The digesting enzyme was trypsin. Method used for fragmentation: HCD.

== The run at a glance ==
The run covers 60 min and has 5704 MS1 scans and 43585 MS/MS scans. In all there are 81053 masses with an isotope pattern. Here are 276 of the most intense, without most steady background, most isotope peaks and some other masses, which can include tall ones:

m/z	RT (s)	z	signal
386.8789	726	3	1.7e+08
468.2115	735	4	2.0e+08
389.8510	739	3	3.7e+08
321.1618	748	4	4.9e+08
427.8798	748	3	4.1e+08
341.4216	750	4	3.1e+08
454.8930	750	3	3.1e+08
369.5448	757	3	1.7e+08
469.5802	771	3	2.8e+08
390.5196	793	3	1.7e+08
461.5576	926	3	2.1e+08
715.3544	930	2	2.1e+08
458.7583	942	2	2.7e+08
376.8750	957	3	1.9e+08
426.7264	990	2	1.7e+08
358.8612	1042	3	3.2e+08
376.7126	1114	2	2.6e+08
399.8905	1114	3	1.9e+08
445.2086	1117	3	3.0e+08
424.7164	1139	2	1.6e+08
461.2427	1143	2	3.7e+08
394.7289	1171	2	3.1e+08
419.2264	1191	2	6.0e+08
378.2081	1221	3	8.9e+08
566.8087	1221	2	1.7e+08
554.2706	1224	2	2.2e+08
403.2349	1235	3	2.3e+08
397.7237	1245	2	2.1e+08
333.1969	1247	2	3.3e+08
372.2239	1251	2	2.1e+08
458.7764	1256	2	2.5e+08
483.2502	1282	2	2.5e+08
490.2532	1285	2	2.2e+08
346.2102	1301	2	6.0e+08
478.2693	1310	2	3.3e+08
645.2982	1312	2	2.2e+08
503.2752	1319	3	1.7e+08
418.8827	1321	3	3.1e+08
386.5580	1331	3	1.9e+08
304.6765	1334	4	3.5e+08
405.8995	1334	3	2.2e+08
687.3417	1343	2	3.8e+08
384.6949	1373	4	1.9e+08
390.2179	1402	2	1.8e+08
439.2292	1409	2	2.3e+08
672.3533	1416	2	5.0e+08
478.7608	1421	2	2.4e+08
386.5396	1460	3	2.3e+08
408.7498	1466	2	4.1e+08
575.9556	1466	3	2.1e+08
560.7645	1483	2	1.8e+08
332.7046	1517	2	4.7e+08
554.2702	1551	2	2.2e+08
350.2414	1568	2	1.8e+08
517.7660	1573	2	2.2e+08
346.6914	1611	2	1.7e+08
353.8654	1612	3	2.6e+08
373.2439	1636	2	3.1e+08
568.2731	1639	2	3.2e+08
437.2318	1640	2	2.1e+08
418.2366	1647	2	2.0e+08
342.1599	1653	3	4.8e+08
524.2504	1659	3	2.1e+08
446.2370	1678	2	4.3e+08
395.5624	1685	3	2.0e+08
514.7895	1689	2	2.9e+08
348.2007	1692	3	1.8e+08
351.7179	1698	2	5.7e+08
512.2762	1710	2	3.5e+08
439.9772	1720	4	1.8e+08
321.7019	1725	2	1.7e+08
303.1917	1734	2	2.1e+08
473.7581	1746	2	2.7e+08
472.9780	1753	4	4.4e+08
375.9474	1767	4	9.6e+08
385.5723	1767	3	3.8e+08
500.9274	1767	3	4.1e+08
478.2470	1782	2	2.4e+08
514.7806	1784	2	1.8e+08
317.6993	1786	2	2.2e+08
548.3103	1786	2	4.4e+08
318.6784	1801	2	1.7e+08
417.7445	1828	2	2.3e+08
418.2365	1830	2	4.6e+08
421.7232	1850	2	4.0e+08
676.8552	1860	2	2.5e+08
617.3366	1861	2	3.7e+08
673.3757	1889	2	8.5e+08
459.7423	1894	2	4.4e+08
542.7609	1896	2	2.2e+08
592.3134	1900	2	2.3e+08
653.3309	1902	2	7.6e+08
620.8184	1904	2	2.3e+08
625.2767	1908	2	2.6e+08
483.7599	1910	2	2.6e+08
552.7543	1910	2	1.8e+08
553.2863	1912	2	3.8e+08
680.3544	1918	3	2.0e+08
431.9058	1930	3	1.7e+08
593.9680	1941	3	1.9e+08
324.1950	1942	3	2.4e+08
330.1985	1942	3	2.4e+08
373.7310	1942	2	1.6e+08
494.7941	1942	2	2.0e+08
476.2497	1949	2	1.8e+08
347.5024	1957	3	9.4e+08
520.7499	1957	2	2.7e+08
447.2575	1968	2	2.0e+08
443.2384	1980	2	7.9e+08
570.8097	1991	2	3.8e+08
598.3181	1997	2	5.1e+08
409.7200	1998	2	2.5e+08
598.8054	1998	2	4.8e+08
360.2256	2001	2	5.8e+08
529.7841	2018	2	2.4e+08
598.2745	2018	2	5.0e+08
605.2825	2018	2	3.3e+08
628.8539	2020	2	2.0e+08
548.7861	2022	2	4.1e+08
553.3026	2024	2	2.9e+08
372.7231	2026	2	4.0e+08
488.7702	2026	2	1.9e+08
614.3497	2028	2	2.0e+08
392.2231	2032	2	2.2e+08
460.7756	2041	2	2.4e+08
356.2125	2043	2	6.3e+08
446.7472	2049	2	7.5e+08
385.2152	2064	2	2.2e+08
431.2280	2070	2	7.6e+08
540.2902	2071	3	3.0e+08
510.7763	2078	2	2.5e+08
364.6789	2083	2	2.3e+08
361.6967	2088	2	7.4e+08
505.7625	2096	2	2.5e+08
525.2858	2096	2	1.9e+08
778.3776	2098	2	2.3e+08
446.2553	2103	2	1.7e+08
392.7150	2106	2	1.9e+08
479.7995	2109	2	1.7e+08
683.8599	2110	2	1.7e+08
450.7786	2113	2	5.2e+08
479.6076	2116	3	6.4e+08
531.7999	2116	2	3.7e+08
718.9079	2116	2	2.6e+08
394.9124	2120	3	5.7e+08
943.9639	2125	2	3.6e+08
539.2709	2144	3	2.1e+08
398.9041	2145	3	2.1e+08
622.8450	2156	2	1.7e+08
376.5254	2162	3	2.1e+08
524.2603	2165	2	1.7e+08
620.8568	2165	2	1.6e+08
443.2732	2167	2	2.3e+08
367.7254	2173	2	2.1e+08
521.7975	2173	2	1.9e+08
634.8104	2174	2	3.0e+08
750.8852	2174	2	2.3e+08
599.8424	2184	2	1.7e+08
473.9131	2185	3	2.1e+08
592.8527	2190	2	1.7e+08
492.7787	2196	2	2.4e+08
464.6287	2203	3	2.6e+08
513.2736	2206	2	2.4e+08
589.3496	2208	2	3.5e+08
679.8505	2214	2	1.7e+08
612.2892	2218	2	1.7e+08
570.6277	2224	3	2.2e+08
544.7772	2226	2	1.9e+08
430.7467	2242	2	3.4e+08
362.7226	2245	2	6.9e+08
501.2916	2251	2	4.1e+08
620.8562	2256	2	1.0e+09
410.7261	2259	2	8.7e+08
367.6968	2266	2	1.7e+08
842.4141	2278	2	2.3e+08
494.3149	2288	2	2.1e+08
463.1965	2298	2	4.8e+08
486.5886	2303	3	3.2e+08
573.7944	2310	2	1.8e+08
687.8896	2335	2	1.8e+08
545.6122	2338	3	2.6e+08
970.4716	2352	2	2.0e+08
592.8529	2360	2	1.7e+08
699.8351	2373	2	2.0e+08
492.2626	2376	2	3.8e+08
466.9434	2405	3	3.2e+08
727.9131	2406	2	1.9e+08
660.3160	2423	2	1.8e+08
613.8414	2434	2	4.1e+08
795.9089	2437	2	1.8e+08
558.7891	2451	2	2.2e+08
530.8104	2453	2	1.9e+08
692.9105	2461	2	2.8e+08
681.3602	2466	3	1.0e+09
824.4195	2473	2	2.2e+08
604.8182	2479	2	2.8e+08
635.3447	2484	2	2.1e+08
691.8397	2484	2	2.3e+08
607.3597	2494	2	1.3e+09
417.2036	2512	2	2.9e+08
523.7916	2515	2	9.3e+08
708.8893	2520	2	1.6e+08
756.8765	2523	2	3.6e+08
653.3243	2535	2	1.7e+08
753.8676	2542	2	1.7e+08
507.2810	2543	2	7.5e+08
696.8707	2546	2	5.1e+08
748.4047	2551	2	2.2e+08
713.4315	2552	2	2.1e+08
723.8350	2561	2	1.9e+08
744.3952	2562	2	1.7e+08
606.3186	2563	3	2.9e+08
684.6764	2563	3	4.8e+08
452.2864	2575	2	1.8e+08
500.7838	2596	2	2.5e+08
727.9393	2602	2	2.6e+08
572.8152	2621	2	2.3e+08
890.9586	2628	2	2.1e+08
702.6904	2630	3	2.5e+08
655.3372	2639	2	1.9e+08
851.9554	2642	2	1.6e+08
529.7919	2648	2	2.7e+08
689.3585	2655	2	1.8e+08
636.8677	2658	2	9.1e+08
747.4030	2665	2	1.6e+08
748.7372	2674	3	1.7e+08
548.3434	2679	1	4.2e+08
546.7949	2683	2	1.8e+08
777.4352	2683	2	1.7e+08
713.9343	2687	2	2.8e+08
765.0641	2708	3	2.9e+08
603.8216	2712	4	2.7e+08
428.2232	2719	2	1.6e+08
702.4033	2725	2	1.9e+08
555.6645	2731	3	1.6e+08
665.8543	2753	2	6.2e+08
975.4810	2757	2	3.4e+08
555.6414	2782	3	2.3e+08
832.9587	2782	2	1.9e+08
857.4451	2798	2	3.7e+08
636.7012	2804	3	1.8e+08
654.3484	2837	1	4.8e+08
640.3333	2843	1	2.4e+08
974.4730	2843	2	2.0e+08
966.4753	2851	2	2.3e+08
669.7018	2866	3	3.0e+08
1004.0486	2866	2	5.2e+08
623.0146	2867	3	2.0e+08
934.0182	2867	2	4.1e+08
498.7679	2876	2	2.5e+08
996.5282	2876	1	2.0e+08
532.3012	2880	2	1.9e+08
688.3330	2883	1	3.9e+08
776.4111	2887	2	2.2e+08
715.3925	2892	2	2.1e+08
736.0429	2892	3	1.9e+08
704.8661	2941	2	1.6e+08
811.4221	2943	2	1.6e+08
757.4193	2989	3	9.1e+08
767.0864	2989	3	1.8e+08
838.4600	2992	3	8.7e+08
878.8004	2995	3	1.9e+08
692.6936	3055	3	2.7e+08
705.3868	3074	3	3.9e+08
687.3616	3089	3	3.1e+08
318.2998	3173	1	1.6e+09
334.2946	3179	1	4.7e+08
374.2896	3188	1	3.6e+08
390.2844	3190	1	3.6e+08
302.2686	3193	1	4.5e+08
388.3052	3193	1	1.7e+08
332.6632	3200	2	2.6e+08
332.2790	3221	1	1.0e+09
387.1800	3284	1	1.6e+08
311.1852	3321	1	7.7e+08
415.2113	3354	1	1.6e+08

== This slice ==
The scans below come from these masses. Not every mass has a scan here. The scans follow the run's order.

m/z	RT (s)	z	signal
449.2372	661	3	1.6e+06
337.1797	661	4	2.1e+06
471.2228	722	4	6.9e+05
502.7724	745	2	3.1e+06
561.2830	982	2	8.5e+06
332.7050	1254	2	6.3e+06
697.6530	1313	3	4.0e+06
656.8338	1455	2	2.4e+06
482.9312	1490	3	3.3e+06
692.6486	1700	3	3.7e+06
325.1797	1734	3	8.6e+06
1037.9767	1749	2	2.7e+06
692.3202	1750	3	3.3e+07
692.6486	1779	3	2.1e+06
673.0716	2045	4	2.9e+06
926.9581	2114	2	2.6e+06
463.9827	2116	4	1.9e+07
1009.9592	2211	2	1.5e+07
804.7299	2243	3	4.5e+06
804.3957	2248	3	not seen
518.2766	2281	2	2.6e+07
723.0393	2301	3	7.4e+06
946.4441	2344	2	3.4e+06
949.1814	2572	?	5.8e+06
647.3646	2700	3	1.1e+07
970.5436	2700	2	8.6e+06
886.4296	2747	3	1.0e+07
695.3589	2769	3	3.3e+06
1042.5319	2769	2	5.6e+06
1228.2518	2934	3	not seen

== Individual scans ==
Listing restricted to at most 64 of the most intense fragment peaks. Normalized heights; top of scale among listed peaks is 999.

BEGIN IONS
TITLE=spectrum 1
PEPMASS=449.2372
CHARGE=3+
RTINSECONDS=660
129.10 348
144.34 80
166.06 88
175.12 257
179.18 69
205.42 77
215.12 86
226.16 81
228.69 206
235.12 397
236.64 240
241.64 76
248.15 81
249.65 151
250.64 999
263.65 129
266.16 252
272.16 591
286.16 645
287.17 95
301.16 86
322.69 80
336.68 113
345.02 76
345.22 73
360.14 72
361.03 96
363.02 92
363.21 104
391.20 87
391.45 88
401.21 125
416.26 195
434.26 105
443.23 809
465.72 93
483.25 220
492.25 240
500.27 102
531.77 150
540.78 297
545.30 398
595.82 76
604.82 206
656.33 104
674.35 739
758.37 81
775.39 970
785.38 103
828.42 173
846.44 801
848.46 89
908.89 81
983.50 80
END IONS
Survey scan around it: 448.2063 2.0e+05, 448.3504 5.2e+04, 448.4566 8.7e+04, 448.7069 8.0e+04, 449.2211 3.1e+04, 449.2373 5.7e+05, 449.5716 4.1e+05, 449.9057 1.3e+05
Marked peaks:
y1: 175.12
y3: 416.26
y4: 545.30
y5: 674.35
y6: 775.39
y7: 846.44
y8: 983.50
y8 2+: 492.25
y9 2+: 540.78
y10 2+: 604.82
b2: 266.16
b3: 363.21
b4: 500.27
b4 2+: 250.64
b5 2+: 286.16
b6 2+: 336.68
b7 2+: 401.21
b8 2+: 465.72
y5-H2O: 656.33
y6-NH3: 758.37
y7-H2O: 828.42
y9-H2O 2+: 531.77
y10-H2O 2+: 595.82
b2-H2O: 248.15
b4-NH3: 483.25
b4-H2O 2+: 241.64
prec-H2O 3+: 443.23
internal-KP: 226.16
internal-PH: 235.12
internal-TEE: 360.14
Proposed sequence: HKPHATEEQLR [0.99]

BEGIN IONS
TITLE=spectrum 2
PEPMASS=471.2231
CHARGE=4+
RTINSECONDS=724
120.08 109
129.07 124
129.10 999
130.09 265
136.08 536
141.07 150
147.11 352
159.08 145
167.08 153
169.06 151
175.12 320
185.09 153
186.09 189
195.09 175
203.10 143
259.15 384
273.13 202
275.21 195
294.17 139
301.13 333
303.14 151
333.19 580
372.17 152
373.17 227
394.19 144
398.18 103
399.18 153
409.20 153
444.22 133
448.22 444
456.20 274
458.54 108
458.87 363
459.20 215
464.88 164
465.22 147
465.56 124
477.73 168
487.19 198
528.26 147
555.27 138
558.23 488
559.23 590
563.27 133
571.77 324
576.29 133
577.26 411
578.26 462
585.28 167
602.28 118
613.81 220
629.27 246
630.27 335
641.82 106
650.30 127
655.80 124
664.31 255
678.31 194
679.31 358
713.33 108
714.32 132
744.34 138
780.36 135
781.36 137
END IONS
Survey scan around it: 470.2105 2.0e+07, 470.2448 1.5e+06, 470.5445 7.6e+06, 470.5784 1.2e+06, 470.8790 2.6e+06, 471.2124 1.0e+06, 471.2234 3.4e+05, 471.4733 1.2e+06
Marked peaks:
y1: 175.12
y4 2+: 259.15
y7 2+: 409.20
y7 3+: 273.13
y8 2+: 477.73
y9 2+: 528.26
y10 2+: 571.77
y12 2+: 664.31
y16 3+: 563.27
b2: 195.09
b4: 399.18
b5: 456.20
b6: 555.27
y6-NH3 2+: 372.17
y12-NH3 2+: 655.80
Imm-F: 120.08
Proposed sequence: HGFGGVGQSTHGQDDRAR [0.99]

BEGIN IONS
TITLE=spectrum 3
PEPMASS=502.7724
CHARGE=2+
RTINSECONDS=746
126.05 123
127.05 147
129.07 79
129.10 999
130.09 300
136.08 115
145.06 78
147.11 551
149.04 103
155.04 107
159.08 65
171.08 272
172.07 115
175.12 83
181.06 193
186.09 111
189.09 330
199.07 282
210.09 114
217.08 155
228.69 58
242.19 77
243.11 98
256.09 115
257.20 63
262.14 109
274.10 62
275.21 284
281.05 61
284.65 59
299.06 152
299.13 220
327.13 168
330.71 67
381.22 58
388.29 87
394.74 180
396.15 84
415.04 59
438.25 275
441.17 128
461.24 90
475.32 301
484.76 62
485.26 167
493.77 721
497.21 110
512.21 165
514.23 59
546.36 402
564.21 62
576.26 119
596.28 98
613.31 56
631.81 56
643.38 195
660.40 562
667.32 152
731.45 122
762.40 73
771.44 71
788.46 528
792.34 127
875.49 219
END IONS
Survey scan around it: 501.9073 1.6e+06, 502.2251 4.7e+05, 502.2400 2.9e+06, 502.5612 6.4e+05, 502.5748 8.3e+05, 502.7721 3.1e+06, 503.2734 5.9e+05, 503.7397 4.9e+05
Marked peaks:
y1: 147.11
y2: 275.21
y3: 388.29
y4: 475.32
y5: 546.36
y6: 660.40
y6 2+: 330.71
y7: 731.45
y8: 788.46
y8 2+: 394.74
y9: 875.49
y9 2+: 438.25
b2: 217.08
b3: 274.10
y1-H2O: 129.10
y1-NH3: 130.09
y2-H2O: 257.20
y6-NH3: 643.38
y8-NH3: 771.44
b2-H2O: 199.07
b3-H2O: 256.09
b4-H2O: 327.13
b5-H2O: 441.17
b6-H2O: 512.21
a2: 189.09
prec-H2O 2+: 493.77
internal-SG-H2O: 127.05
internal-GA: 129.07
internal-SG: 145.06
internal-AS: 159.08
internal-AN: 186.09
internal-LK: 242.19
internal-GAN: 243.11
Proposed sequence: ESGANASLKK [0.99]

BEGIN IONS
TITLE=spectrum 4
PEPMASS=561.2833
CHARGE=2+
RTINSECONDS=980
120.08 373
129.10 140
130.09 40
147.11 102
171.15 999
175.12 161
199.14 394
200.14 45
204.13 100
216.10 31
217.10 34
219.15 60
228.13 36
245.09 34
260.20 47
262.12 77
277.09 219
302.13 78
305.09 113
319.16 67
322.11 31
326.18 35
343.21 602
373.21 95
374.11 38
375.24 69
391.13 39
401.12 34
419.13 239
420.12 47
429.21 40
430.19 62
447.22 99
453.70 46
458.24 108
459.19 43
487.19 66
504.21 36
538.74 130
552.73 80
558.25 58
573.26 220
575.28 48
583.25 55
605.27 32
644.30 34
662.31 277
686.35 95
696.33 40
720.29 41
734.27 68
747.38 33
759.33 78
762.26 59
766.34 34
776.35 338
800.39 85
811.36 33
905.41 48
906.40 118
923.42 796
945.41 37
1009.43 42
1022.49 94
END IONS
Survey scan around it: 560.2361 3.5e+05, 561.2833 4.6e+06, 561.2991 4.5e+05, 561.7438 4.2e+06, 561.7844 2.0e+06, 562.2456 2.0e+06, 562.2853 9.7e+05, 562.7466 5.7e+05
Marked peaks:
y1: 147.11
y2: 204.13
y3: 319.16
y4: 447.22
y5: 575.28
y6: 662.31
y7: 776.35
y8: 923.42
y9: 1022.49
b2: 199.14
y1-H2O: 129.10
y1-NH3: 130.09
y3-NH3: 302.13
y4-H2O: 429.21
y4-NH3: 430.19
y5-NH3: 558.25
y6-H2O: 644.30
y7-NH3: 759.33
y8-H2O: 905.41
y8-NH3: 906.40
y8-NH3 2+: 453.70
a2: 171.15
internal-SQ: 216.10
internal-FN: 262.12
Imm-F: 120.08
Proposed sequence: VVFNSQQDGK [0.99]

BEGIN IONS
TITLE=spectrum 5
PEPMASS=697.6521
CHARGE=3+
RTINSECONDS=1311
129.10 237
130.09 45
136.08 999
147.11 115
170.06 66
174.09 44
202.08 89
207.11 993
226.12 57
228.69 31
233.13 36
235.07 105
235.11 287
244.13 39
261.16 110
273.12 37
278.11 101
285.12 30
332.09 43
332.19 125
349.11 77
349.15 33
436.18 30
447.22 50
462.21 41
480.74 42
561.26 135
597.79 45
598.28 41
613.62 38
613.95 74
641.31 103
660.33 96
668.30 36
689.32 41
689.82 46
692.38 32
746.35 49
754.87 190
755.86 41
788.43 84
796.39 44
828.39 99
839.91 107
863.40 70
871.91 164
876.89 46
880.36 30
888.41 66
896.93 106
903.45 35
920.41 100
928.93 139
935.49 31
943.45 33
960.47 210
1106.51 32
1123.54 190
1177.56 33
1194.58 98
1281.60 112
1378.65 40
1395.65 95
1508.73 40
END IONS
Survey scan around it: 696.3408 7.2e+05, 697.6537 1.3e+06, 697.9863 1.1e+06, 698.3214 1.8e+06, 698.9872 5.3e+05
Marked peaks:
y1: 147.11
y2: 261.16
y3: 332.19
y4: 447.22
y5: 561.26
y6: 660.33
y7: 788.43
y8: 903.45
y9: 960.47
y9 2+: 480.74
y10: 1123.54
y11: 1194.58
y11 2+: 597.79
y12: 1281.60
y12 2+: 641.31
y13: 1395.65
y14: 1508.73
y14 2+: 754.87
y15 2+: 828.39
y16 2+: 871.91
y17 2+: 928.93
b2: 235.11
b3: 349.15
b4: 436.18
y1-H2O: 129.10
y1-NH3: 130.09
y2-NH3: 244.13
y9-NH3: 943.45
y10-NH3: 1106.51
y13-H2O 2+: 689.32
y13-NH3 2+: 689.82
y14-NH3 2+: 746.35
y15-CH4SO 2+: 796.39
y16-CH4SO 2+: 839.91
y16-NH3 2+: 863.40
y17-CH4SO 2+: 896.93
y17-NH3 2+: 920.41
b8-NH3: 880.36
a2: 207.11
internal-NS-CO: 174.09
internal-NS: 202.08
internal-SM[Oxidation]: 235.07
internal-NSA: 273.12
internal-YN: 278.11
internal-NSM[Oxidation]L: 462.21
Imm-Y: 136.08
Proposed sequence: AYNSM[Oxidation]LNSAYGDKVNDANK [0.99]

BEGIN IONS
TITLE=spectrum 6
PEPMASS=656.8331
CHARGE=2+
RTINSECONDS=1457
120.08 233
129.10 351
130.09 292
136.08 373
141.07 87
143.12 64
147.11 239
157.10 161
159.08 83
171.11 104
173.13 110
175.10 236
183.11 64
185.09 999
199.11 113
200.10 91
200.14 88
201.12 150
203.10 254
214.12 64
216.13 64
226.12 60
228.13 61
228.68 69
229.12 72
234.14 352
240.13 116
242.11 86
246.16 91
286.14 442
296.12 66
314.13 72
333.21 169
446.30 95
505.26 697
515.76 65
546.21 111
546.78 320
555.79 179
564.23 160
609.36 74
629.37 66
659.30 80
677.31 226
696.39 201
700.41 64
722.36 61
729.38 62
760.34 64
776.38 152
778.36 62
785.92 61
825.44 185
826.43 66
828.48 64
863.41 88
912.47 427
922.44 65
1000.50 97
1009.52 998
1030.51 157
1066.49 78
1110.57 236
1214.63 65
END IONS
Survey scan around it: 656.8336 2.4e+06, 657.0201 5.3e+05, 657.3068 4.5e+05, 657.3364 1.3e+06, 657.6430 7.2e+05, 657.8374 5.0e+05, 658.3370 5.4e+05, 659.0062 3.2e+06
Marked peaks:
y1: 147.11
y2: 234.14
y3: 333.21
y4: 446.30
y5: 609.36
y6: 696.39
y7: 825.44
y8: 912.47
y9: 1009.52
y9 2+: 505.26
y10: 1110.57
y10 2+: 555.79
b2: 203.10
y1-H2O: 129.10
y1-NH3: 130.09
y2-H2O: 216.13
y10-H2O 2+: 546.78
b2-H2O: 185.09
b3-H2O: 286.14
internal-TP-CO: 171.11
internal-TP: 199.11
internal-PSE-H2O: 296.12
internal-PSE: 314.13
internal-PSESY: 564.23
internal-PSESYI: 677.31
Imm-Y: 136.08
Proposed sequence: TTTPSESYIVSK [0.99]

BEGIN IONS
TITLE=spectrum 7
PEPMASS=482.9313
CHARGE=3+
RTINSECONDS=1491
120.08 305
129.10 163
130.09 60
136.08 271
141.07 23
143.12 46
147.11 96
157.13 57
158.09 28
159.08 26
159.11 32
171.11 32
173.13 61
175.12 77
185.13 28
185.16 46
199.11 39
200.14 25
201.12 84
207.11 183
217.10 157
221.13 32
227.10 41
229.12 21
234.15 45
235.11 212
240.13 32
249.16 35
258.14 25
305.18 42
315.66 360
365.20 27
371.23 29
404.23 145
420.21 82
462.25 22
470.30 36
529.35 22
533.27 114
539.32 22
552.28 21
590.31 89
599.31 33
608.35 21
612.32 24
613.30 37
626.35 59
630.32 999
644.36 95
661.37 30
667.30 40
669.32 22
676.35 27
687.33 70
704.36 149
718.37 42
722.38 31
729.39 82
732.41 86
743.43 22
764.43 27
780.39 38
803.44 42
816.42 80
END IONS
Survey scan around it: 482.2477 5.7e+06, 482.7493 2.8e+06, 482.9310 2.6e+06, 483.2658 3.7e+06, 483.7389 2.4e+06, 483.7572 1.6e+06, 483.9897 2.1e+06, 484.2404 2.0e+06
Marked peaks:
y1: 147.11
y2: 234.15
y3: 305.18
y4: 420.21
y6: 590.31
y7: 704.36
b2: 258.14
b3: 371.23
b4: 470.30
b6: 644.36
b7: 743.43
y1-H2O: 129.10
y1-NH3: 130.09
y7-NH3: 687.33
b2-H2O: 240.13
b5-H2O: 539.32
b6-H2O: 626.35
Proposed sequence: KELVSSVNGLDASK [0.99]

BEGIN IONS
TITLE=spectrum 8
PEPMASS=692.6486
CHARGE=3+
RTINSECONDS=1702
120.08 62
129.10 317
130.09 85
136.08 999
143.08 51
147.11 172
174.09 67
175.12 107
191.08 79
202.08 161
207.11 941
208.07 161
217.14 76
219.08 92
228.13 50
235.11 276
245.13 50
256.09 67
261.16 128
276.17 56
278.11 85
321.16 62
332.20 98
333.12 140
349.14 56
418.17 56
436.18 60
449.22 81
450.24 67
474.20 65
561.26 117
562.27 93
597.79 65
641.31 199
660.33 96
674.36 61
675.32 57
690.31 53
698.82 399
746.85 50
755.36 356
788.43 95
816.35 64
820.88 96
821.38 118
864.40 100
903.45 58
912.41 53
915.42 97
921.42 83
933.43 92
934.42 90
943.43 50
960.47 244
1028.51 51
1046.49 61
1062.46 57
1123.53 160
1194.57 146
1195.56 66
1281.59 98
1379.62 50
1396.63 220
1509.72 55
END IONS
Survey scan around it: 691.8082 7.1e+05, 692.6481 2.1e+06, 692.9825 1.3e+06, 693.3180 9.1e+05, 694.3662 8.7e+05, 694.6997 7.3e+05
Relative to scan 5, this peptide measures about 15.01 Da lighter. The peaks in common include that scan's y7, y8, y9, y10, y11, y11 2+, y12 and y12 2+. Shifted by that mass, divided by the ion's charge: scan 5's y15 2+ to 820.88, y16 2+ to 864.40, y17 2+ to 921.42.
Marked peaks:
y1: 147.11
y2: 261.16
y3: 332.20
y5: 561.26
y6: 660.33
y7: 788.43
y8: 903.45
y9: 960.47
y10: 1123.53
y10 2+: 562.27
y11: 1194.57
y11 2+: 597.79
y12: 1281.59
y12 2+: 641.31
y13: 1396.63
y13 2+: 698.82
y14: 1509.72
y14 2+: 755.36
y15 2+: 820.88
y16 2+: 864.40
y17 2+: 921.42
b2: 235.11
b3: 349.14
b4: 436.18
y1-H2O: 129.10
y1-NH3: 130.09
y13-NH3: 1379.62
y13-NH3 2+: 690.31
y14-NH3 2+: 746.85
y17-H2O 2+: 912.41
b4-H2O: 418.17
a2: 207.11
a3: 321.16
internal-NS-CO: 174.09
internal-SM-CO: 191.08
internal-NS: 202.08
internal-ML-CO: 217.14
internal-SM: 219.08
internal-ML: 245.13
internal-YN: 278.11
internal-NSM: 333.12
Imm-Y: 136.08
y15 2+ M+1: 821.38
Proposed sequence: AYNSMLN[Deamidated]SAYGDKVNDANK [0.99]

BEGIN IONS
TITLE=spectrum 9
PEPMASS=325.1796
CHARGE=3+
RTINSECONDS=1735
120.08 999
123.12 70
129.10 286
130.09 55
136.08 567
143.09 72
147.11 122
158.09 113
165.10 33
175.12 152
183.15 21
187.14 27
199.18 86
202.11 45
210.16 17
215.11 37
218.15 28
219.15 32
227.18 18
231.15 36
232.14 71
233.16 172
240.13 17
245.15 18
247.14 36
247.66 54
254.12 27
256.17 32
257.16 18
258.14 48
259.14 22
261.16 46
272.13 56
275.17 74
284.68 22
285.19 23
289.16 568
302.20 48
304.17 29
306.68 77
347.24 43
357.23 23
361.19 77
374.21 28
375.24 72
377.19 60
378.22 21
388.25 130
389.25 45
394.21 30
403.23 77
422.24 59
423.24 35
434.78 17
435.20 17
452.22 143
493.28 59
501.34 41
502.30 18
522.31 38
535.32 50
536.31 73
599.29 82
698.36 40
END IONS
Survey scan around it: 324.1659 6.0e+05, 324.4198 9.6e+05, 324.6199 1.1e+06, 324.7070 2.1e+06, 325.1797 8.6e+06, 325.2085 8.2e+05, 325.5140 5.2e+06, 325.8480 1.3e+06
Marked peaks:
y1: 175.12
y2: 232.14
y3: 289.16
y4: 452.22
y5: 599.29
y6: 698.36
b3: 375.24
b4: 522.31
y1-NH3: 158.09
y2-NH3: 215.11
y3-NH3: 272.13
y4-NH3: 435.20
b2-NH3: 259.14
b3-H2O: 357.23
a3: 347.24
internal-VF-CO: 219.15
internal-VF: 247.14
Imm-F: 120.08
Imm-Y: 136.08
Proposed sequence: FKVFYGGR [0.99]

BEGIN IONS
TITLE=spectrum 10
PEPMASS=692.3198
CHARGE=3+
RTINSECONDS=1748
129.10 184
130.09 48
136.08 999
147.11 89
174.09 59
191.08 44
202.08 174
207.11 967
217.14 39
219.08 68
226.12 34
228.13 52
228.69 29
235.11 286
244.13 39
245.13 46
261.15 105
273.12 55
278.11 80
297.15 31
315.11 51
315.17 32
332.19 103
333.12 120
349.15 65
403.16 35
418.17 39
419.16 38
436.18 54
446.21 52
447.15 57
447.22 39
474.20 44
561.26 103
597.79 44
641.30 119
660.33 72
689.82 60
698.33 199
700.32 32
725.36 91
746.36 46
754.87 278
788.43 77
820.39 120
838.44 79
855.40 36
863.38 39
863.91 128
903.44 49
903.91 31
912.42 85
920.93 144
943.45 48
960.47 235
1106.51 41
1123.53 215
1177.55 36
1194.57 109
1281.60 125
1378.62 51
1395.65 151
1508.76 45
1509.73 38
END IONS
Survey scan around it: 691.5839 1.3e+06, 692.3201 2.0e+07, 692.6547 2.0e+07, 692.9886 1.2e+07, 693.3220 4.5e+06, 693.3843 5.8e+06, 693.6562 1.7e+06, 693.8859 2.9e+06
Against scan 8, this peptide measures about 0.99 Da lighter. The peaks in common include scan 8's y6, y7, y9, y10, y11, y11 2+, y12 and y12 2+. Moved by the same mass, divided by the ion's charge: that scan's y13 to 1395.65, y13 2+ to 698.33, y14 2+ to 754.87, y15 2+ to 820.39, y16 2+ to 863.91.
Marked peaks:
y1: 147.11
y2: 261.15
y3: 332.19
y4: 447.22
y5: 561.26
y6: 660.33
y7: 788.43
y9: 960.47
y10: 1123.53
y11: 1194.57
y11 2+: 597.79
y12: 1281.60
y12 2+: 641.30
y13: 1395.65
y13 2+: 698.33
y14 2+: 754.87
y15 2+: 820.39
y16 2+: 863.91
y17 2+: 920.93
b2: 235.11
b3: 349.15
b4: 436.18
y1-H2O: 129.10
y1-NH3: 130.09
y2-NH3: 244.13
y3-NH3: 315.17
y9-NH3: 943.45
y10-NH3: 1106.51
y11-NH3: 1177.55
y13-NH3: 1378.62
y13-NH3 2+: 689.82
y14-NH3 2+: 746.36
y16-NH3 2+: 855.40
y17-NH3 2+: 912.42
b4-H2O: 418.17
b4-NH3: 419.16
a2: 207.11
internal-NS-CO: 174.09
internal-SM-CO: 191.08
internal-NS: 202.08
internal-ML-CO: 217.14
internal-SM: 219.08
internal-LN: 228.13
internal-ML: 245.13
internal-NSA: 273.12
internal-YN: 278.11
internal-NSM-H2O: 315.11
internal-NSM: 333.12
internal-NSML: 446.21
Imm-Y: 136.08
Proposed sequence: AYNSMLNSAYGDKVNDANK [0.99]

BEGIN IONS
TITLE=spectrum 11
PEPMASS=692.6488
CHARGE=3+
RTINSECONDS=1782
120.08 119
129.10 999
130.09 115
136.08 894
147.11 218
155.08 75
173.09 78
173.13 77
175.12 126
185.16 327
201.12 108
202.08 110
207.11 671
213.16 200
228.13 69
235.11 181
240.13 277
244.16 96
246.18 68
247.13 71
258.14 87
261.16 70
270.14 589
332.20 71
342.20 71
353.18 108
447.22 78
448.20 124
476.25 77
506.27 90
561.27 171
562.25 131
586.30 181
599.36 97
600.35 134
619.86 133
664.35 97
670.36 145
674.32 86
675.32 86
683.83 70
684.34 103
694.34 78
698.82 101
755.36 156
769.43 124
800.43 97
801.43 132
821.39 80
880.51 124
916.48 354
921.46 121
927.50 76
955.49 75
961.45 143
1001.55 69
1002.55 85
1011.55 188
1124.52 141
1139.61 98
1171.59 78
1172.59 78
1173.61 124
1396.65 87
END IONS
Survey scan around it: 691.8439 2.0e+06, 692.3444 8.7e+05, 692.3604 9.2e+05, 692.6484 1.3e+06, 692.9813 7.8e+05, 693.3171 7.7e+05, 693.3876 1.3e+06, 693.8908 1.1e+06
Same precursor as scan 8. A modification may sit on another residue here, which would move the fragments between the two sites. The peaks in common include scan 8's b2, y1, y2, y3, y13, y13 2+ and y14 2+.
Marked peaks:
y1: 147.11
y2: 261.16
y3: 332.20
y4: 447.22
y5: 562.25
y9: 961.45
y10: 1124.52
y13: 1396.65
y13 2+: 698.82
y14 2+: 755.36
b2: 235.11
y1-H2O: 129.10
y1-NH3: 130.09
a2: 207.11
Imm-Y: 136.08
Proposed sequence: AYNSMLNSAYGDKVN[Deamidated]DANK [0.95]

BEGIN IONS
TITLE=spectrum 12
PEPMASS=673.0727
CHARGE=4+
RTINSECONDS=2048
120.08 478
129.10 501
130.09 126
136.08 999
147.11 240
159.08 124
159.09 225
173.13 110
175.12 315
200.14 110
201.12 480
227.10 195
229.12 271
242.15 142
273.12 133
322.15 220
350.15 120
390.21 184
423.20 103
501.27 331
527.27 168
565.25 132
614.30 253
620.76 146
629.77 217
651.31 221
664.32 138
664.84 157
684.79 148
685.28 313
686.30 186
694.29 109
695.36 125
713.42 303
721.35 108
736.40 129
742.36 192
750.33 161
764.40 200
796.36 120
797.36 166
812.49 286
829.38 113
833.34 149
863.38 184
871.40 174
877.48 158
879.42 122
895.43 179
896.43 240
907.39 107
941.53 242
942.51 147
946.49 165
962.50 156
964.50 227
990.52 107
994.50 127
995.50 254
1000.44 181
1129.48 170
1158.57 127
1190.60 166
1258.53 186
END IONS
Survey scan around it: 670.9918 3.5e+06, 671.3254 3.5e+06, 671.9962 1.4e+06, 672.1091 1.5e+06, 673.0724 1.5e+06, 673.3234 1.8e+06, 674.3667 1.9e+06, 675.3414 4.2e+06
Marked peaks:
y1: 175.12
y3: 390.21
y4: 527.27
y5: 614.30
y6: 742.36
y7: 871.40
y8: 1000.44
y9: 1129.48
y9 2+: 565.25
y10: 1258.53
y10 2+: 629.77
y12 2+: 750.33
y14 2+: 863.38
b2: 229.12
b6: 651.31
b7: 764.40
b8: 877.48
b9: 964.50
b11: 1190.60
y10-H2O 2+: 620.76
y11-H2O 2+: 684.79
y11-NH3 2+: 685.28
b9-H2O: 946.49
a2: 201.12
a7: 736.40
internal-DGLH: 423.20
Proposed sequence: VEDGLHIISPELQEEEEQSHSQR [0.99]

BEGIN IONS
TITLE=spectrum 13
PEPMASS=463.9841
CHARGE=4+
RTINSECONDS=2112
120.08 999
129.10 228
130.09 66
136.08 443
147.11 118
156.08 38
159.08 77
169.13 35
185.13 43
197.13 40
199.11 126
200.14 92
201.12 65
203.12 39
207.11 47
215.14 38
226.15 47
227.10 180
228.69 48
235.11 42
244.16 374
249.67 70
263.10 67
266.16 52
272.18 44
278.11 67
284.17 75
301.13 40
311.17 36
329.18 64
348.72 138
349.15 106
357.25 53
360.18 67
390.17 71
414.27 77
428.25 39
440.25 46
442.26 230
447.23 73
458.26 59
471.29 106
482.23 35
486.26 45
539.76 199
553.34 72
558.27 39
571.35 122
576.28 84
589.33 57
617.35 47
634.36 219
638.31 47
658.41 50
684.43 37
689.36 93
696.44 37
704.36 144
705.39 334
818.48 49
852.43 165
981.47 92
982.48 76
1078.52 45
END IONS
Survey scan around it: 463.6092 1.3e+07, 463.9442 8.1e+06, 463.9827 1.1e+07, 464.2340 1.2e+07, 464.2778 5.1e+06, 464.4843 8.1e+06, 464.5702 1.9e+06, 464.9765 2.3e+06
Marked peaks:
y1: 147.11
y2: 284.17
y3: 447.23
y4: 576.28
y5: 689.36
y6: 852.43
y7: 981.47
y8: 1078.52
y8 2+: 539.76
y8 3+: 360.18
b2: 200.14
b3: 329.18
b4: 442.26
b5: 589.33
b6: 704.36
y1-H2O: 129.10
y1-NH3: 130.09
y2-H2O: 266.16
y4-H2O: 558.27
y7-H2O 2+: 482.23
b3-H2O: 311.17
a4: 414.27
internal-PE-CO: 199.11
internal-PE: 227.10
internal-FD-CO: 235.11
internal-FD: 263.10
internal-YH: 301.13
internal-PEY: 390.17
Imm-F: 120.08
Imm-Y: 136.08
Proposed sequence: KAEIFDAPEYIEYHK [0.99]

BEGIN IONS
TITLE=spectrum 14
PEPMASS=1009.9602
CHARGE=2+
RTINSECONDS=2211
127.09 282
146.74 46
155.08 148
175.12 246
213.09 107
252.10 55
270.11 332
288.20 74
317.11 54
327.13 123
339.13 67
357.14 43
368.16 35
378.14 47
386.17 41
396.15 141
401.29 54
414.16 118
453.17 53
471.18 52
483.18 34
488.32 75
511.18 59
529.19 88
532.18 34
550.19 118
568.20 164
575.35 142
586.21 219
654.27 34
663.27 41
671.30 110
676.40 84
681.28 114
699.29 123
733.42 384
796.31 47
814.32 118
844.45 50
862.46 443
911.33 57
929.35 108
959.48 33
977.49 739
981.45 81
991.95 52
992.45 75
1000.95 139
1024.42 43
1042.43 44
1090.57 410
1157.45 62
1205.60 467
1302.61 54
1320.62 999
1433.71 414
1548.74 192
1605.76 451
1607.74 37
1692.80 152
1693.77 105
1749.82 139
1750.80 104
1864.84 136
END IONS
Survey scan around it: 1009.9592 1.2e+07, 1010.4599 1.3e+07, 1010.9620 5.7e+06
Marked peaks:
y1: 175.12
y2: 288.20
y3: 401.29
y4: 488.32
y5: 575.35
y6: 676.40
y7: 733.42
y8: 862.46
y9: 977.49
y10: 1090.57
y11: 1205.60
y12: 1320.62
y13: 1433.71
y14: 1548.74
y15: 1605.76
y16: 1692.80
y17: 1749.82
y18: 1864.84
y19 2+: 981.45
b2: 155.08
b3: 270.11
b4: 327.13
b5: 414.16
b6: 471.18
b7: 586.21
b8: 699.29
b9: 814.32
b10: 929.35
b11: 1042.43
b12: 1157.45
y8-H2O: 844.45
y9-H2O: 959.48
y12-H2O: 1302.61
b3-H2O: 252.10
b5-H2O: 396.15
b6-H2O: 453.17
b7-H2O: 568.20
b8-H2O: 681.28
b9-H2O: 796.31
b10-H2O: 911.33
b11-H2O: 1024.42
a2: 127.09
a5: 386.17
a8: 671.30
prec-H2O 2+: 1000.95
internal-PD: 213.09
internal-DGSG: 317.11
internal-PDGS: 357.14
internal-PDGSGD: 529.19
Proposed sequence: GPDGSGDIDDIDEGTSSLIR [0.99]

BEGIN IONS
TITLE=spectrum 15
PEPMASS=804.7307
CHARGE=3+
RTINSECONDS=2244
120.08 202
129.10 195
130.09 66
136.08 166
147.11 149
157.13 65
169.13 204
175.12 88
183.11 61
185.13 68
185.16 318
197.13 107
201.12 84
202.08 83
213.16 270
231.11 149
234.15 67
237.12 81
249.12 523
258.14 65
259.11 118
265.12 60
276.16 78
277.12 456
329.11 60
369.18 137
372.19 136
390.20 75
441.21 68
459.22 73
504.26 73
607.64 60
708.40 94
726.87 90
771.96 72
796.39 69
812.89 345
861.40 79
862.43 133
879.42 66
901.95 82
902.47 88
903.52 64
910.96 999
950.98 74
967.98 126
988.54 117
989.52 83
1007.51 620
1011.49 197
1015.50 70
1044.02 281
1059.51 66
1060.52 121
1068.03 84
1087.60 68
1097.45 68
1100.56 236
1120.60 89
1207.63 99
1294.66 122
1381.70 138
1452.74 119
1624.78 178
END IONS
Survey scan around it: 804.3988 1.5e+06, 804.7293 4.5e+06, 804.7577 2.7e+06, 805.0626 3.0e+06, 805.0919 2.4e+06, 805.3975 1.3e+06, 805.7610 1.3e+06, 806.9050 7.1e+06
Marked peaks:
y1: 147.11
y2: 276.16
y5: 708.40
y8: 1007.51
y8 2+: 504.26
y9: 1120.60
y10: 1207.63
y11: 1294.66
y12: 1381.70
y13: 1452.74
y13 2+: 726.87
y15: 1624.78
y15 2+: 812.89
y16 2+: 862.43
y17 2+: 910.96
y18 2+: 967.98
y19 2+: 1011.49
y20 2+: 1068.03
b2: 277.12
b3: 390.20
y1-H2O: 129.10
y1-NH3: 130.09
y2-H2O: 258.14
y17-H2O 2+: 901.95
b2-H2O: 259.11
b3-H2O: 372.19
b4-H2O: 459.22
b20-H2O 2+: 1059.51
a2: 249.12
internal-PV-CO: 169.13
internal-LS-H2O: 183.11
internal-PV: 197.13
internal-LS: 201.12
internal-SN: 202.08
internal-PVGD: 369.18
Imm-F: 120.08
Imm-Y: 136.08
Proposed sequence: EFLSNPVGDASSSLPSDRYIEK at M+1 [0.99]

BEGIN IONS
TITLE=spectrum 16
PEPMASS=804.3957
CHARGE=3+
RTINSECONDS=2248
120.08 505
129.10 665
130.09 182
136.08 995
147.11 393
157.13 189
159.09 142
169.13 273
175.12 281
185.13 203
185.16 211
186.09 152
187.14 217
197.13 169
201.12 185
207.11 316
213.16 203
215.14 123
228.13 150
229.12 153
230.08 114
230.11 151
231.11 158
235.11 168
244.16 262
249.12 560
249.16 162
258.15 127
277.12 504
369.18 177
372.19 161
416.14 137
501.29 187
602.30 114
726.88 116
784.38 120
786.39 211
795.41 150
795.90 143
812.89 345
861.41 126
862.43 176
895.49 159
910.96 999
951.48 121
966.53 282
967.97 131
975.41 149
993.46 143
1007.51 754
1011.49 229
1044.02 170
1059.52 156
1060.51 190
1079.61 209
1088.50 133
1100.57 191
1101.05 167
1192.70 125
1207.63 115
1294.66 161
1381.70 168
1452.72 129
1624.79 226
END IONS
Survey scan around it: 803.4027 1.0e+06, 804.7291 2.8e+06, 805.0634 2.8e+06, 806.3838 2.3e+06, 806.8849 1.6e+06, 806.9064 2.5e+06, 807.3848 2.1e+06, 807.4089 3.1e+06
Marked peaks:
y1: 147.11
y8: 1007.51
y10: 1207.63
y11: 1294.66
y12: 1381.70
y13: 1452.72
y13 2+: 726.88
y14 2+: 784.38
y15: 1624.79
y15 2+: 812.89
y16 2+: 862.43
y17 2+: 910.96
y18 2+: 967.97
y19 2+: 1011.49
b2: 277.12
y1-H2O: 129.10
y1-NH3: 130.09
y2-H2O: 258.15
b3-H2O: 372.19
b20-H2O 2+: 1059.52
a2: 249.12
internal-PV-CO: 169.13
internal-PV: 197.13
internal-LS: 201.12
internal-PVGD: 369.18
Imm-F: 120.08
Imm-Y: 136.08
Proposed sequence: EFLSNPVGDASSSLPSDRYIEK [0.99]

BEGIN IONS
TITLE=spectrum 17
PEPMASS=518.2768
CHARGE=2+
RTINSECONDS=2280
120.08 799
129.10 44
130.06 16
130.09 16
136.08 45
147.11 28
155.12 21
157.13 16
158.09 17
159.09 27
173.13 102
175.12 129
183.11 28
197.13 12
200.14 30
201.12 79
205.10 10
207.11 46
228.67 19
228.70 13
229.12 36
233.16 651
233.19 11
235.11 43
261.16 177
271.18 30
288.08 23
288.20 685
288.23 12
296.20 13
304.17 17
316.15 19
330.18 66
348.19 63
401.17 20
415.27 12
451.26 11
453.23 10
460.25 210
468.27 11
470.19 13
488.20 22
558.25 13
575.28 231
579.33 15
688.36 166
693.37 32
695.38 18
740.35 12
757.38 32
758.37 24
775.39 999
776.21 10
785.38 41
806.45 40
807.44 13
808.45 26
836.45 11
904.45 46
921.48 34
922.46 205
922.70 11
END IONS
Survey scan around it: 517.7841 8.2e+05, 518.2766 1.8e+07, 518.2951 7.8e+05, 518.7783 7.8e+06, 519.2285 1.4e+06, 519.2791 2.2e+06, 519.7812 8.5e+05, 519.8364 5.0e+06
Marked peaks:
y1: 175.12
y2: 288.20
y4: 460.25
y5: 575.28
y6: 688.36
y7: 775.39
y8: 922.46
b2: 261.16
b3: 348.19
y1-NH3: 158.09
y2-NH3: 271.18
y5-NH3: 558.25
y7-H2O: 757.38
y7-NH3: 758.37
y8-H2O: 904.45
b3-H2O: 330.18
a2: 233.16
internal-SL-CO: 173.13
internal-SL-H2O: 183.11
internal-SL: 201.12
internal-FS-CO: 207.11
internal-LD: 229.12
internal-FS: 235.11
internal-DGD: 288.08
internal-SLD: 316.15
internal-LDGD: 401.17
Imm-F: 120.08
Proposed sequence: LFSLDGDIR [0.99]

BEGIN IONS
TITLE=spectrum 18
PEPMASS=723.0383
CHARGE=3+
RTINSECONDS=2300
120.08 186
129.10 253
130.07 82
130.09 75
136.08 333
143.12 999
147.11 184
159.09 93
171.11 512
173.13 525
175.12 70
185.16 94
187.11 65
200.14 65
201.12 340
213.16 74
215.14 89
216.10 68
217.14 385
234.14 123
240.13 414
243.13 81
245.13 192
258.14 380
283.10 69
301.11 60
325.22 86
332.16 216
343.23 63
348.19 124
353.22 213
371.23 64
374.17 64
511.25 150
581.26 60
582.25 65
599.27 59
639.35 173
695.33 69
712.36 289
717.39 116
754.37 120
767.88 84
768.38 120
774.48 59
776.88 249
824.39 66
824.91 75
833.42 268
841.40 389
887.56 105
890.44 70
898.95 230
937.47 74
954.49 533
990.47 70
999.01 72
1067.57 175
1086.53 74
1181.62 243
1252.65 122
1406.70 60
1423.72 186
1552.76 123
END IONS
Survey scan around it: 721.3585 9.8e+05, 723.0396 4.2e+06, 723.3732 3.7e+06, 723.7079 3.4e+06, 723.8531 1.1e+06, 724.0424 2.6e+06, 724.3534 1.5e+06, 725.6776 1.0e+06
Marked peaks:
y1: 147.11
y2: 234.14
y3: 348.19
y4: 511.25
y5: 639.35
y6: 754.37
y7: 841.40
y8: 954.49
y9: 1067.57
y10: 1181.62
y11: 1252.65
y13: 1423.72
y13 2+: 712.36
y14: 1552.76
y14 2+: 776.88
y15 2+: 833.42
y16 2+: 898.95
y18 2+: 999.01
b2: 171.11
b3: 258.14
b4: 371.23
y1-H2O: 129.10
y1-NH3: 130.09
y8-NH3: 937.47
y13-NH3: 1406.70
y14-H2O 2+: 767.88
y14-NH3 2+: 768.38
y15-NH3 2+: 824.91
y16-NH3 2+: 890.44
b3-H2O: 240.13
b4-H2O: 353.22
a2: 143.12
a4: 343.23
internal-SI-CO: 173.13
internal-VS: 187.11
internal-SI: 201.12
internal-LE-CO: 215.14
internal-IM-CO: 217.14
internal-LE: 243.13
internal-IM: 245.13
internal-EGN-H2O: 283.10
internal-EGN: 301.11
internal-SIM: 332.16
internal-MLE: 374.17
Imm-Y: 136.08
Proposed sequence: AVSIMLEGNANILSDKYNSK [0.99]

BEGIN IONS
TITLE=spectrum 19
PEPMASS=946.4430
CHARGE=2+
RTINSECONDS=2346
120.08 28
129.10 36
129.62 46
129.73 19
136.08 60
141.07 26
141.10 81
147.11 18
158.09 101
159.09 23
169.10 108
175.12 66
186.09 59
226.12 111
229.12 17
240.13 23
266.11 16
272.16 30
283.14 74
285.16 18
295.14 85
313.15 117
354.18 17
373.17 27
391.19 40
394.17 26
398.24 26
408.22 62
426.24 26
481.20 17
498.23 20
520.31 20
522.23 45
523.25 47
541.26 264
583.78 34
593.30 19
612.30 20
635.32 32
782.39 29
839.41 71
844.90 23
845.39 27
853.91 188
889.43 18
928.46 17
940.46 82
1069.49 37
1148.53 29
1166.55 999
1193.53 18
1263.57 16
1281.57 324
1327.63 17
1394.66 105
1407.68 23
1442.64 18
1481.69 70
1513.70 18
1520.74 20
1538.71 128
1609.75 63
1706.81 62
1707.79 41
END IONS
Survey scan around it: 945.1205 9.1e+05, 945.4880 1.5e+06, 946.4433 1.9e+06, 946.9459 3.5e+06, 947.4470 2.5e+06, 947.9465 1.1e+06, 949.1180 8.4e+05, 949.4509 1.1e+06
Marked peaks:
y1: 175.12
y3: 391.19
y4: 522.23
y5: 635.32
y6: 782.39
y7: 839.41
y8: 940.46
y9: 1069.49
y10: 1166.55
y10 2+: 583.78
y11: 1281.57
y12: 1394.66
y13: 1481.69
y14: 1538.71
y15: 1609.75
y16: 1706.81
y16 2+: 853.91
y17 2+: 889.43
b2: 186.09
b3: 283.14
b4: 354.18
b6: 498.23
y10-H2O: 1148.53
y11-H2O: 1263.57
y16-H2O 2+: 844.90
y16-NH3 2+: 845.39
b3-NH3: 266.11
b5-NH3: 394.17
b6-NH3: 481.20
b7-H2O: 593.30
a2: 158.09
internal-AP-CO: 141.10
internal-AP: 169.10
internal-PAG: 226.12
internal-ID: 229.12
internal-APA: 240.13
internal-PAGS: 313.15
internal-GSID: 373.17
internal-PAGSID: 541.26
Imm-F: 120.08
Proposed sequence: NAPAGSIDPETGFLMSER [0.99]

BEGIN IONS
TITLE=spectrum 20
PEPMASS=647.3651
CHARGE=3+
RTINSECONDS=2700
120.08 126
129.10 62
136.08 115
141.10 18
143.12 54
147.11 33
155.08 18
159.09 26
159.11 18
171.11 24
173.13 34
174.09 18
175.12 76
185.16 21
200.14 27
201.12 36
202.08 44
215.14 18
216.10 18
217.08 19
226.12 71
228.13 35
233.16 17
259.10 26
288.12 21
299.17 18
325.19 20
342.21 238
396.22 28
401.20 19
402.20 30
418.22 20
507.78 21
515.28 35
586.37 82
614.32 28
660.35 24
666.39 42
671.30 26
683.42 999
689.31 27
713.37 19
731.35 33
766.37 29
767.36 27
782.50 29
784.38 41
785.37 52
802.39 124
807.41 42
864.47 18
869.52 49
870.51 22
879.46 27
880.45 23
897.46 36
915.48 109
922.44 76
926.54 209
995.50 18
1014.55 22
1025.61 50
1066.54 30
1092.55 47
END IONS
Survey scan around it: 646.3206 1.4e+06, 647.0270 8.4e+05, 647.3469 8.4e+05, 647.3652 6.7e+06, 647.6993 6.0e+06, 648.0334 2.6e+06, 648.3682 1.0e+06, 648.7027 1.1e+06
Marked peaks:
y1: 175.12
y5: 586.37
y6: 683.42
y6 2+: 342.21
y7: 782.50
y8: 869.52
y9: 926.54
y10: 1025.61
b2: 201.12
b5: 515.28
b7: 731.35
b8: 802.39
b9: 915.48
b10: 1014.55
y6-NH3: 666.39
b8-H2O: 784.38
b8-NH3: 785.37
b9-H2O: 897.46
a2: 173.13
internal-GL-CO: 143.12
internal-PG: 155.08
internal-GL: 171.11
internal-TN: 216.10
internal-TD: 217.08
internal-TDA: 288.12
internal-GLQ: 299.17
internal-PGLQ: 396.22
internal-TDAL: 401.20
internal-STNV: 402.20
Proposed sequence: ISTNVTDALVGSVPGLQLR [0.99]

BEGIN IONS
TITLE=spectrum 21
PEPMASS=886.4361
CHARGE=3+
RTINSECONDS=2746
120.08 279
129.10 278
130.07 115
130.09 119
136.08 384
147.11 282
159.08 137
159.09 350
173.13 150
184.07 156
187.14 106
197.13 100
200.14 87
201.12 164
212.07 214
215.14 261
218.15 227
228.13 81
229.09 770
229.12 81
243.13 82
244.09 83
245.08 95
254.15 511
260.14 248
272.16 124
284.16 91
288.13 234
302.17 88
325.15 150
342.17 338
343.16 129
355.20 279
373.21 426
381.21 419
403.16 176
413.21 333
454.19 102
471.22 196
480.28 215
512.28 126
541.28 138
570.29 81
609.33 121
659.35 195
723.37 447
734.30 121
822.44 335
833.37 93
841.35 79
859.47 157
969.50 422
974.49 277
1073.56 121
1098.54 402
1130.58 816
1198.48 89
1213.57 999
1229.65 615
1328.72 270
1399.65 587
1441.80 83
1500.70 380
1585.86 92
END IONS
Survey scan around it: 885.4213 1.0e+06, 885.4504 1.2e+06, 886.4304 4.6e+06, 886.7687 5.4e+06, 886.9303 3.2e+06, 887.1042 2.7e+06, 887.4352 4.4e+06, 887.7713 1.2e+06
Marked peaks:
y1: 147.11
y3: 413.21
y4: 512.28
y5: 659.35
y7: 859.47
y8: 974.49
y9: 1073.56
y10: 1130.58
y11: 1229.65
y12: 1328.72
y13: 1441.80
y15: 1585.86
b2: 229.09
b3: 342.17
b4: 471.22
b5: 570.29
y1-H2O: 129.10
y1-NH3: 130.09
b2-NH3: 212.07
b3-NH3: 325.15
b4-NH3: 454.19
b11-H2O: 1198.48
Imm-F: 120.08
Proposed sequence: NNLEVEDEEGSLVVGVDSIFVHEK [0.99]

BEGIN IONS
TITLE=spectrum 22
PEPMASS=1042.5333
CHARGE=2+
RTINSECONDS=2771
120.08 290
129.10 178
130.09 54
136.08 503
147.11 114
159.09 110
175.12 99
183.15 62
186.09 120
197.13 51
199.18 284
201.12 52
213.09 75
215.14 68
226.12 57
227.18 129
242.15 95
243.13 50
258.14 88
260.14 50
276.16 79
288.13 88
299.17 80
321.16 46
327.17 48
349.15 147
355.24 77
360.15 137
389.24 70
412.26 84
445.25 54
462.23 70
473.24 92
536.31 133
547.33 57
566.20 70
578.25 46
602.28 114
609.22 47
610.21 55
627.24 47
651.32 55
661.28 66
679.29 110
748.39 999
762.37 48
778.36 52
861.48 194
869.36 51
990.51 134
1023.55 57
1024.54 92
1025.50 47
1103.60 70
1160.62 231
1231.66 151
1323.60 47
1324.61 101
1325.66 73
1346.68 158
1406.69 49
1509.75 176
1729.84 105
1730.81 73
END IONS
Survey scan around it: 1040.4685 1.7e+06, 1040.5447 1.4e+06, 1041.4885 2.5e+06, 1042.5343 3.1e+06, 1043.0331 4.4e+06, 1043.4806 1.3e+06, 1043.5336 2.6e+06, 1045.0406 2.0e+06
Marked peaks:
y1: 147.11
y2: 276.16
y3: 389.24
y4: 536.31
y6: 748.39
y7: 861.48
y8: 990.51
y9: 1103.60
y10: 1160.62
y11: 1231.66
y12: 1346.68
y13: 1509.75
y15: 1729.84
b2: 227.18
b3: 355.24
b4: 412.26
y1-H2O: 129.10
y1-NH3: 130.09
y2-H2O: 258.14
a2: 199.18
internal-QG: 186.09
internal-PD: 213.09
internal-LE-CO: 215.14
internal-IQ: 242.15
internal-LE: 243.13
internal-IQG: 299.17
internal-QGY: 349.15
internal-PDF: 360.15
internal-IQGY: 462.23
internal-IPDF: 473.24
internal-PDFIE: 602.28
Imm-F: 120.08
Imm-Y: 136.08
Proposed sequence: IIQGYYDAGLEIPDFIEK [0.99]

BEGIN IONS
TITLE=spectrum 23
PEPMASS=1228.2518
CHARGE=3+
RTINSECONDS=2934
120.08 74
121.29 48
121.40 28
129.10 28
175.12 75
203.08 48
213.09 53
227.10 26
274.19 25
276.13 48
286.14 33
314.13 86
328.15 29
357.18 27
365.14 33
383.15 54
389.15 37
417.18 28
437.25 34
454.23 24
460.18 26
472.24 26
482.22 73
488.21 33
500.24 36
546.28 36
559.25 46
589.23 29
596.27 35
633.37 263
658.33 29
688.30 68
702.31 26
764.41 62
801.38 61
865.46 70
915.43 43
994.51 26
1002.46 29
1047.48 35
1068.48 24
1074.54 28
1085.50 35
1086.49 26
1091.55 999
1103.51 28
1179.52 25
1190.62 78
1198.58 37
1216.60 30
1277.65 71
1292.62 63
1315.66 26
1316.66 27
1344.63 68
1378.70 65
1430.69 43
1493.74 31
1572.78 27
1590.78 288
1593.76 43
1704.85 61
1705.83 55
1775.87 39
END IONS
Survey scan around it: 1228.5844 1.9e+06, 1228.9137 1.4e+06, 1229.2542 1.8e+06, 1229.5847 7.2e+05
Marked peaks:
y1: 175.12
y2: 274.19
y3: 437.25
y5: 633.37
y6: 764.41
y7: 865.46
y8: 994.51
y9: 1091.55
y9 2+: 546.28
y10: 1190.62
y11: 1277.65
y12: 1378.70
y13: 1493.74
y14: 1590.78
y15: 1704.85
y16: 1775.87
b2: 203.08
b4: 417.18
b5: 488.21
b6: 559.25
b7: 688.30
b8: 801.38
b9: 915.43
b10: 1002.46
b11: 1103.51
b12: 1216.60
b13: 1315.66
b14: 1430.69
y9-NH3: 1074.54
y14-H2O: 1572.78
b11-H2O: 1085.50
b11-NH3: 1086.49
b12-H2O: 1198.58
internal-PD: 213.09
internal-PE: 227.10
internal-FQ: 276.13
internal-AVD: 286.14
internal-PDT: 314.13
internal-PET: 328.15
internal-ELN: 357.18
internal-PDTSV: 500.24
Imm-F: 120.08
b13 M+1: 1316.66
Proposed sequence: MAVDAAELNSTLVDMFQAANPDTSVPETMPVYVR [0.99]

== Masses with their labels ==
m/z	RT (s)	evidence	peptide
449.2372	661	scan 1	HKPHATEEQLR
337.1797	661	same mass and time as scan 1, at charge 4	HKPHATEEQLR
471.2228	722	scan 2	HGFGGVGQSTHGQDDRAR
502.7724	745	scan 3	ESGANASLKK
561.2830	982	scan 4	VVFNSQQDGK
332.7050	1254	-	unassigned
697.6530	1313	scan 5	AYNSM[Oxidation]LNSAYGDKVNDANK
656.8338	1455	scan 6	TTTPSESYIVSK
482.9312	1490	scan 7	KELVSSVNGLDASK
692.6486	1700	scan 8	AYNSMLN[Deamidated]SAYGDKVNDANK
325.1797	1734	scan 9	FKVFYGGR
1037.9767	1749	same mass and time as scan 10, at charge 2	AYNSMLNSAYGDKVNDANK
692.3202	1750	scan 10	AYNSMLNSAYGDKVNDANK
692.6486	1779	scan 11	AYNSMLNSAYGDKVN[Deamidated]DANK
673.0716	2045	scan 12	VEDGLHIISPELQEEEEQSHSQR
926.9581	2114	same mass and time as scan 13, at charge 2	KAEIFDAPEYIEYHK
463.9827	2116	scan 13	KAEIFDAPEYIEYHK
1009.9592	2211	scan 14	GPDGSGDIDDIDEGTSSLIR
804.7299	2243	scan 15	EFLSNPVGDASSSLPSDRYIEK at M+1
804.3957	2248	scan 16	EFLSNPVGDASSSLPSDRYIEK
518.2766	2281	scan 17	LFSLDGDIR
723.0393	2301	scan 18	AVSIMLEGNANILSDKYNSK
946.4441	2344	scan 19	NAPAGSIDPETGFLMSER
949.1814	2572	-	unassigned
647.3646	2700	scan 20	ISTNVTDALVGSVPGLQLR
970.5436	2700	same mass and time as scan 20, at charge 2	ISTNVTDALVGSVPGLQLR
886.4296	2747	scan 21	NNLEVEDEEGSLVVGVDSIFVHEK
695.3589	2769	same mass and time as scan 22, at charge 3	IIQGYYDAGLEIPDFIEK
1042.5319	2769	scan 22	IIQGYYDAGLEIPDFIEK
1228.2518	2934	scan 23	MAVDAAELNSTLVDMFQAANPDTSVPETMPVYVR